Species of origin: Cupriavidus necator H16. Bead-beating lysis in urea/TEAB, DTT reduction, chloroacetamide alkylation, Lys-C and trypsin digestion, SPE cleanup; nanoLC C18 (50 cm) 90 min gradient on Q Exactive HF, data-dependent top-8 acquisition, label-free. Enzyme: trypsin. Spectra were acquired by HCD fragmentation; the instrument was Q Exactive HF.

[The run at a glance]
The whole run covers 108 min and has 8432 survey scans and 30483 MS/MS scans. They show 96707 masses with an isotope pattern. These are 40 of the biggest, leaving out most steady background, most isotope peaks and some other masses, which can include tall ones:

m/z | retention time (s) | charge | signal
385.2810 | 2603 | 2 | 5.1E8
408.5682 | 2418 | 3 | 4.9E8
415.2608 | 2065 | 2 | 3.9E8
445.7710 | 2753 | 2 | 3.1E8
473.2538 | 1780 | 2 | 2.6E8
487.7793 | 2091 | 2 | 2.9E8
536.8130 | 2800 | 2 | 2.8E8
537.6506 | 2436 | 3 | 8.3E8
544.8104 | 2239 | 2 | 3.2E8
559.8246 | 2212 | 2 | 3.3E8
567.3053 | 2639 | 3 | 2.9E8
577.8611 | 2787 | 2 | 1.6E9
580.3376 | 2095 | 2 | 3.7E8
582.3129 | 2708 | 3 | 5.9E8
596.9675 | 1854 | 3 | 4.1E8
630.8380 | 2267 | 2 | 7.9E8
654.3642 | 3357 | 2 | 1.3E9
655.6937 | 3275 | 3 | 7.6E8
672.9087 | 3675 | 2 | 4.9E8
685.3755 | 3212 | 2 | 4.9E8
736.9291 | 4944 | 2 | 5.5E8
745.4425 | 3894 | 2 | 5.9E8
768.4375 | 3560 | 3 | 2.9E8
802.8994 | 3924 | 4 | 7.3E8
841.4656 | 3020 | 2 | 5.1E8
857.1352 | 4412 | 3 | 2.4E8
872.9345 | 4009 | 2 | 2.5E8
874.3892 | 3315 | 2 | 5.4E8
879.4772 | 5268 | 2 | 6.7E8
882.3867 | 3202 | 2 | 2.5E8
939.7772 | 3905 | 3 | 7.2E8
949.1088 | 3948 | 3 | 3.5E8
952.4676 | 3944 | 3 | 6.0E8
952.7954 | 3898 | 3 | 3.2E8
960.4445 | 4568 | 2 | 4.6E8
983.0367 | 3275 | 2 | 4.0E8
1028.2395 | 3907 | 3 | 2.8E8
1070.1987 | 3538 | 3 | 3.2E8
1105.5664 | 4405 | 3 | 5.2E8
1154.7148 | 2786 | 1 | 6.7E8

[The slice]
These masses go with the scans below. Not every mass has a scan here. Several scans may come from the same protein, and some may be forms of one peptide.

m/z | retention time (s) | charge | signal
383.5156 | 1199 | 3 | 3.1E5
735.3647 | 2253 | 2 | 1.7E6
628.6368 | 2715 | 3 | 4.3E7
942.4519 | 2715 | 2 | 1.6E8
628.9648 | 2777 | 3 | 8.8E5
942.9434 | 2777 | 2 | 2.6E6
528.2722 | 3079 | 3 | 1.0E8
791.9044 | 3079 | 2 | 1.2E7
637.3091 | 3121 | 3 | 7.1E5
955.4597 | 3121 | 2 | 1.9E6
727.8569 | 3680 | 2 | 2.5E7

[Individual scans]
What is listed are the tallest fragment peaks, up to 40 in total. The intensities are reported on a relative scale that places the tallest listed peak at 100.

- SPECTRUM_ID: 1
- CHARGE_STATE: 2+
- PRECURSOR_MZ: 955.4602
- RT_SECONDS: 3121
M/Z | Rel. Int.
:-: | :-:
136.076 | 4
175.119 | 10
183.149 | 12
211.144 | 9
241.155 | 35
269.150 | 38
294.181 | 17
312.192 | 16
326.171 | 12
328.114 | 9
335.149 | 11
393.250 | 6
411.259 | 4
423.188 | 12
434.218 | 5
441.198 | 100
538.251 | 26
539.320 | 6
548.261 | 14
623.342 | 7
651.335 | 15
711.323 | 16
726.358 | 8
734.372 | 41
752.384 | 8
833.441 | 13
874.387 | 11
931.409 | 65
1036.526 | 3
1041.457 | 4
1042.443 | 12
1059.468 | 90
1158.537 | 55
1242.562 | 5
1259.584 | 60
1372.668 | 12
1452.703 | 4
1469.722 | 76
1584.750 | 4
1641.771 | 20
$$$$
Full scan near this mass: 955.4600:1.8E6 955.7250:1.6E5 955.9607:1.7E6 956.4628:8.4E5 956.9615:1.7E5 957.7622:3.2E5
Peptide: [Delta:H(2)C(2)]-LEGDPLTVQGYYNVC[Carbamidomethyl]R
Est. probability: 0.85
Next best: something else (prob. 0.15)
Marked peaks: 175.119 (y1), 335.149 (y2), 434.218 (y3), 548.261 (y4), 711.323 (y5), 874.387 (y6), 931.409 (y7), 1059.468 (y8), 1158.537 (y9), 1259.584 (y10), 1372.668 (y11), 1469.722 (y12), 1584.750 (y13), 1641.771 (y14), 269.150 (b2), 326.171 (b3), 441.198 (b4), 538.251 (b5), 651.335 (b6), 752.384 (b7), 1036.526 (b10), 1042.443 (y8-NH3), 1242.562 (y10-NH3), 1452.703 (y12-NH3), 726.358 (y12-H2O(2+)), 423.188 (b4-H2O), 734.372 (b7-H2O), 833.441 (b8-H2O), 241.155 (a2), 623.342 (a6), 183.149 (int. PL-CO), 211.144 (int. PL), 294.181 (int. PLT-H2O), 312.192 (int. PLT), 411.259 (int. PLTV), 539.320 (int. PLTVQ), 136.076 (immonium Y)

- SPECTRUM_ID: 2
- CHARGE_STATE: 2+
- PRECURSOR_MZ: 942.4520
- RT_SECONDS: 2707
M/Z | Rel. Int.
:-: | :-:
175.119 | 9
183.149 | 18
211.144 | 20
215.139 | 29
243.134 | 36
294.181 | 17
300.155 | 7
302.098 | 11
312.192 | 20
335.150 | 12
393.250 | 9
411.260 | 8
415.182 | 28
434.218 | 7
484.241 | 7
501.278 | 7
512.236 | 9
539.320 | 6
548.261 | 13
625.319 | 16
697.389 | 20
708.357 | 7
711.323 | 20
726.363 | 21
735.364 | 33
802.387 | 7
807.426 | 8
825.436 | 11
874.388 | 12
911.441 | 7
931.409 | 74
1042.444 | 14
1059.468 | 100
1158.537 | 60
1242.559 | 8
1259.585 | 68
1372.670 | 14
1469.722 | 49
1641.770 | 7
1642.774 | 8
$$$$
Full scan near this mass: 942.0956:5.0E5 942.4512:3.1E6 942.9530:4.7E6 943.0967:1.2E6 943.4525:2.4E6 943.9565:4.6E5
Relative to scan 1, the neutral mass is about 26.02 Da lighter. Shared peaks include that scan's y6, y7, y8, y9, y10, y11, y12 and y14. Moved by the same mass: scan 1's b2 to 243.134, b3 to 300.155, b4 to 415.182, b5 to 512.236, b6 to 625.319.
Peptide: LEGDPLTVQGYYNVC[Carbamidomethyl]R
Est. probability: 0.99
Marked peaks: 175.119 (y1), 335.150 (y2), 434.218 (y3), 548.261 (y4), 711.323 (y5), 874.388 (y6), 931.409 (y7), 1059.468 (y8), 1158.537 (y9), 1259.585 (y10), 1372.670 (y11), 1469.722 (y12), 735.364 (y12(2+)), 1641.770 (y14), 243.134 (b2), 300.155 (b3), 415.182 (b4), 512.236 (b5), 625.319 (b6), 726.363 (b7), 825.436 (b8), 1042.444 (y8-NH3), 1242.559 (y10-NH3), 708.357 (b7-H2O), 807.426 (b8-H2O), 215.139 (a2), 484.241 (a5), 183.149 (int. PL-CO), 211.144 (int. PL), 294.181 (int. PLT-H2O), 302.098 (int. EGD), 312.192 (int. PLT), 411.260 (int. PLTV), 539.320 (int. PLTVQ), 1642.774 (y14 isotope)

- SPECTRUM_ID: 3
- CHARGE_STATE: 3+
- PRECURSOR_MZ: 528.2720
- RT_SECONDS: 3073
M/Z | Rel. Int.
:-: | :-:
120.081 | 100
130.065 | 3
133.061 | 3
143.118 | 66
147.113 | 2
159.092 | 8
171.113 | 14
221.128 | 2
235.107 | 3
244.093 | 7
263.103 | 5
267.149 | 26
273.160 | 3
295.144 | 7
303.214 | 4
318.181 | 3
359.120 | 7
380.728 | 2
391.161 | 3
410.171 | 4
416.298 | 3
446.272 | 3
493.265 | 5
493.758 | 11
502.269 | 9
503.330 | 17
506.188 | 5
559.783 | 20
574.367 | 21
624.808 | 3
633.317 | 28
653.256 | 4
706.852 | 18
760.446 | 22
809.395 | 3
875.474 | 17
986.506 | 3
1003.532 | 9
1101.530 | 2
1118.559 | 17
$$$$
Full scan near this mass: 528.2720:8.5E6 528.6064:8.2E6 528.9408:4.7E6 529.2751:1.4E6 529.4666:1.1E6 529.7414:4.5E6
Peptide: GLFFDQDWASLRK
Est. probability: 0.99
Marked peaks: 147.113 (y1), 303.214 (y2), 416.298 (y3), 503.330 (y4), 574.367 (y5), 760.446 (y6), 380.728 (y6(2+)), 875.474 (y7), 1003.532 (y8), 502.269 (y8(2+)), 1118.559 (y9), 559.783 (y9(2+)), 633.317 (y10(2+)), 706.852 (y11(2+)), 171.113 (b2), 318.181 (b3), 986.506 (y8-NH3), 493.265 (y8-H2O(2+)), 493.758 (y8-NH3(2+)), 1101.530 (y9-NH3), 624.808 (y10-NH3(2+)), 143.118 (a2), 235.107 (int. FD-CO), 244.093 (int. DQ), 263.103 (int. FD), 267.149 (int. FF-CO), 295.144 (int. FF), 359.120 (int. DQD), 391.161 (int. FDQ), 410.171 (int. FFD), 506.188 (int. FDQD), 120.081 (immonium F), 159.092 (immonium W)

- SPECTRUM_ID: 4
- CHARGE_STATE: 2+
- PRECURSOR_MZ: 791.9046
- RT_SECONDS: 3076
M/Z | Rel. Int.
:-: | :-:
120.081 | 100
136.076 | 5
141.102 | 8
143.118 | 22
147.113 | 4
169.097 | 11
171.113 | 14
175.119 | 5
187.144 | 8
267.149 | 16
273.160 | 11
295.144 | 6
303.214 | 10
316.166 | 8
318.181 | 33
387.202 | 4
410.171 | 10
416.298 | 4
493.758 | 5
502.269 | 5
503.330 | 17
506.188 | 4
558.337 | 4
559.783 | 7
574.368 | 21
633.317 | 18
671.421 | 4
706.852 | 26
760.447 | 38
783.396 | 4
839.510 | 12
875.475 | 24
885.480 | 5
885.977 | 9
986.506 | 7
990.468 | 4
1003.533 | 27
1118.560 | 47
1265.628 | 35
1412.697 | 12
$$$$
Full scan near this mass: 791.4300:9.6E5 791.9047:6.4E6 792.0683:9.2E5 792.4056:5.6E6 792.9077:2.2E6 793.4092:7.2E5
Same neutral mass as scan 3, in a different charge state and at about the same time. Shared peaks include scan 3's y6, y7, y8, y8(2+), y9, y9(2+), y10(2+) and y11(2+).
Peptide: GLFFDQDWASLRK
Est. probability: 0.99
Marked peaks: 147.113 (y1), 303.214 (y2), 416.298 (y3), 503.330 (y4), 574.368 (y5), 760.447 (y6), 875.475 (y7), 1003.533 (y8), 502.269 (y8(2+)), 1118.560 (y9), 559.783 (y9(2+)), 1265.628 (y10), 633.317 (y10(2+)), 1412.697 (y11), 706.852 (y11(2+)), 171.113 (b2), 318.181 (b3), 986.506 (y8-NH3), 493.758 (y8-NH3(2+)), 143.118 (a2), 783.396 (parent-NH3(2+)), 267.149 (int. FF-CO), 295.144 (int. FF), 410.171 (int. FFD), 506.188 (int. FDQD), 120.081 (immonium F)

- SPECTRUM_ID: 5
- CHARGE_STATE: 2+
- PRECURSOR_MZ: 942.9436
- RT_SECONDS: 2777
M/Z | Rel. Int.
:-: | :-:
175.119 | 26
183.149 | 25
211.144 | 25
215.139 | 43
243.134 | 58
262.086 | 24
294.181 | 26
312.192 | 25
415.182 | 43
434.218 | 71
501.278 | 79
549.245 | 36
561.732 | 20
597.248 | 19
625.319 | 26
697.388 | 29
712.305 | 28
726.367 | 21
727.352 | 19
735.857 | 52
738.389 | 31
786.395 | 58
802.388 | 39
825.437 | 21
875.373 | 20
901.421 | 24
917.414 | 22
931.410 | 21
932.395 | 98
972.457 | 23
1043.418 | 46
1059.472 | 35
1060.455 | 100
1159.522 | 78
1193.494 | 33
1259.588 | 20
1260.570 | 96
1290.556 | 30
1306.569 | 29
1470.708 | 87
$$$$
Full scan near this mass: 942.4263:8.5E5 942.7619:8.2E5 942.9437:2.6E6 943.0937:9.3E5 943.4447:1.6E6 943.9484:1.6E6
Relative to scan 2, the neutral mass is about 0.98 Da heavier. Shared peaks include that scan's b2, b4, b6, b7, b8, y1 and y3. Shifted by that mass: that scan's y4 to 549.245, y5 to 712.305, y6 to 875.373, y7 to 932.395, y8 to 1060.455.
Peptide: LEGDPLTVQGYYN[Deamidated]VC[Carbamidomethyl]R
Est. probability: 0.99
Marked peaks: 175.119 (y1), 434.218 (y3), 549.245 (y4), 712.305 (y5), 875.373 (y6), 932.395 (y7), 1060.455 (y8), 1159.522 (y9), 1260.570 (y10), 1470.708 (y12), 735.857 (y12(2+)), 243.134 (b2), 415.182 (b4), 625.319 (b6), 726.367 (b7), 825.437 (b8), 1043.418 (y8-NH3), 215.139 (a2), 183.149 (int. PL-CO), 211.144 (int. PL), 294.181 (int. PLT-H2O), 312.192 (int. PLT)

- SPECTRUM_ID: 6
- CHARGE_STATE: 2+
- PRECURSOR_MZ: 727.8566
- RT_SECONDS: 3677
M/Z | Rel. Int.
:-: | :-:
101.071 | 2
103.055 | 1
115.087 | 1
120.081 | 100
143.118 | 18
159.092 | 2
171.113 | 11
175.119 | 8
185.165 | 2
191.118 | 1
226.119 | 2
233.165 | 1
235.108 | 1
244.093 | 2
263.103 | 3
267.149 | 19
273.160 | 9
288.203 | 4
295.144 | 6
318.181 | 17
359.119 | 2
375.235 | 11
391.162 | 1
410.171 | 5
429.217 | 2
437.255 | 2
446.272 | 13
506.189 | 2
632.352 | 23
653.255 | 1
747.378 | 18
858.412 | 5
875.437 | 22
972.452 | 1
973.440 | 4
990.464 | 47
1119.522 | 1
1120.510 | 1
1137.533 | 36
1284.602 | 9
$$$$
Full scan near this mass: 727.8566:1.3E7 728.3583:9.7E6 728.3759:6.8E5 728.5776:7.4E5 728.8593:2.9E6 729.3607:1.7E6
Relative to scan 3, the neutral mass is about 128.10 Da lighter. The peaks in common include that scan's b2 and b3. Moved by the same mass: that scan's y2 to 175.119 (y1 here), y3 to 288.203 (y2 here), y4 to 375.235 (y3 here), y5 to 446.272 (y4 here), y6 to 632.352 (y5 here).
Peptide: GLFFDQDWASLR
Est. probability: 0.99
Marked peaks: 175.119 (y1), 288.203 (y2), 375.235 (y3), 446.272 (y4), 632.352 (y5), 747.378 (y6), 875.437 (y7), 990.464 (y8), 1137.533 (y9), 1284.602 (y10), 171.113 (b2), 318.181 (b3), 858.412 (y7-NH3), 429.217 (y7-H2O(2+)), 972.452 (y8-H2O), 973.440 (y8-NH3), 1119.522 (y9-H2O), 1120.510 (y9-NH3), 143.118 (a2), 235.108 (int. FD-CO), 244.093 (int. DQ), 263.103 (int. FD), 267.149 (int. FF-CO), 295.144 (int. FF), 359.119 (int. DQD), 391.162 (int. FDQ), 410.171 (int. FFD), 506.189 (int. FDQD), 101.071 (immonium Q), 120.081 (immonium F), 159.092 (immonium W)

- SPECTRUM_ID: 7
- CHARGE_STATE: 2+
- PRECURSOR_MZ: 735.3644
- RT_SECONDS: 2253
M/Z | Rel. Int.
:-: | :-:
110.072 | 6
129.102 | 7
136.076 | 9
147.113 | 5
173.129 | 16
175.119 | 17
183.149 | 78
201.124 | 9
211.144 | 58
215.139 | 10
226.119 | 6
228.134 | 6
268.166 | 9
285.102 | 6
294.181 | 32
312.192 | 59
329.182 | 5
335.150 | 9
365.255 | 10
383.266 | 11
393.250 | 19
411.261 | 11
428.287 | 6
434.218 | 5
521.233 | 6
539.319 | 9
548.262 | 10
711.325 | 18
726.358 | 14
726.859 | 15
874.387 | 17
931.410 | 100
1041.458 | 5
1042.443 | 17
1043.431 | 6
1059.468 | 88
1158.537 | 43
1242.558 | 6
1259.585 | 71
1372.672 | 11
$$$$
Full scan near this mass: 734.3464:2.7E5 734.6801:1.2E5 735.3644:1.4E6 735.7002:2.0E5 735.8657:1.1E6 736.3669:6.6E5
Relative to scan 2, this peptide measures about 414.18 Da lighter. Recurring here: scan 2's y4, y5, y6, y7, y8, y9, y10 and y11. Shifted by that mass: that scan's b6 to 211.144 (b2 here), b7 to 312.192 (b3 here), b8 to 411.261 (b4 here).
Peptide: PLTVQGYYNVC[Carbamidomethyl]R
Est. probability: 0.99
Marked peaks: 175.119 (y1), 335.150 (y2), 434.218 (y3), 548.262 (y4), 711.325 (y5), 874.387 (y6), 931.410 (y7), 1059.468 (y8), 1158.537 (y9), 1259.585 (y10), 1372.672 (y11), 211.144 (b2), 312.192 (b3), 411.261 (b4), 539.319 (b5), 1042.443 (y8-NH3), 1242.558 (y10-NH3), 294.181 (b3-H2O), 393.250 (b4-H2O), 183.149 (a2), 383.266 (a4), 726.358 (parent-H2O(2+)), 173.129 (int. TV-CO), 201.124 (int. TV), 215.139 (int. LT), 228.134 (int. VQ), 329.182 (int. TVQ), 136.076 (immonium Y), 726.859 (parent-H2O(2+) isotope)

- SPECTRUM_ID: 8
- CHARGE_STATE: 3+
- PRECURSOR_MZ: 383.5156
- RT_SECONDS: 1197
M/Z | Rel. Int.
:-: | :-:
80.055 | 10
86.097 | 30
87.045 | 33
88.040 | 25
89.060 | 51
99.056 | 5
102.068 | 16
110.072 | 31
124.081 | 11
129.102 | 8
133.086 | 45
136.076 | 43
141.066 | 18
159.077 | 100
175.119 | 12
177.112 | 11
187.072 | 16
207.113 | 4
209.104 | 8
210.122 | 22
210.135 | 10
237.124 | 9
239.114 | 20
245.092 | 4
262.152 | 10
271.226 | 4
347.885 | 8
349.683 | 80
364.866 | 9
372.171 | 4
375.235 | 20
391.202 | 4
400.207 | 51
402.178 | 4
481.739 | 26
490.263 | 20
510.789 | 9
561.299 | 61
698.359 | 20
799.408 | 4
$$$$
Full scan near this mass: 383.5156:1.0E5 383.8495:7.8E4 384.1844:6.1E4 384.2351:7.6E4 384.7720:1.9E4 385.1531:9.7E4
Peptide: DAYTHADLSR
Est. probability: 0.99
Marked peaks: 175.119 (y1), 262.152 (y2), 375.235 (y3), 490.263 (y4), 561.299 (y5), 698.359 (y6), 349.683 (y6(2+)), 799.408 (y7), 400.207 (y7(2+)), 481.739 (y8(2+)), 187.072 (b2), 237.124 (y4-NH3(2+)), 391.202 (y7-H2O(2+)), 88.040 (a1), 159.077 (a2), 209.104 (int. HA), 239.114 (int. TH), 402.178 (int. YTH), 86.097 (immonium L/I), 110.072 (immonium H), 136.076 (immonium Y)

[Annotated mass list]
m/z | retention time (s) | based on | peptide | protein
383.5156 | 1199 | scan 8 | DAYTHADLSR | cbbL1
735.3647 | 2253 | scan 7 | PLTVQGYYNVC[Carbamidomethyl]R | cbbL1 (or a close relative)
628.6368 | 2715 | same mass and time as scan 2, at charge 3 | LEGDPLTVQGYYNVC[Carbamidomethyl]R | cbbL1 (or a close relative)
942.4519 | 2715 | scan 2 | LEGDPLTVQGYYNVC[Carbamidomethyl]R | cbbL1 (or a close relative)
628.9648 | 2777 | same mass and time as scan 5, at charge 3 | LEGDPLTVQGYYN[Deamidated]VC[Carbamidomethyl]R | cbbL1 (or a close relative)
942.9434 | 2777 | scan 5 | LEGDPLTVQGYYN[Deamidated]VC[Carbamidomethyl]R | cbbL1 (or a close relative)
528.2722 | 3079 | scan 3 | GLFFDQDWASLRK | cbbL1 (or a close relative)
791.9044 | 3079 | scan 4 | GLFFDQDWASLRK | cbbL1 (or a close relative)
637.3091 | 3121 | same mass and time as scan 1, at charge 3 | [Delta:H(2)C(2)]-LEGDPLTVQGYYNVC[Carbamidomethyl]R | cbbL1 (or a close relative)
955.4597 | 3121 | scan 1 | [Delta:H(2)C(2)]-LEGDPLTVQGYYNVC[Carbamidomethyl]R | cbbL1 (or a close relative)
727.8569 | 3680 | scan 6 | GLFFDQDWASLR | cbbL1 (or a close relative)

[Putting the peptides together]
- Scans 1, 2, 3, 4, 5, 6, 7 and 8: 5 peptides of Ribulose bisphosphate carboxylase large chain, chromosomal (cbbL1, Q0K1E0). These scans cover residues 337-375 of its 486 residues. 4 of the peptides could also come from a close relative.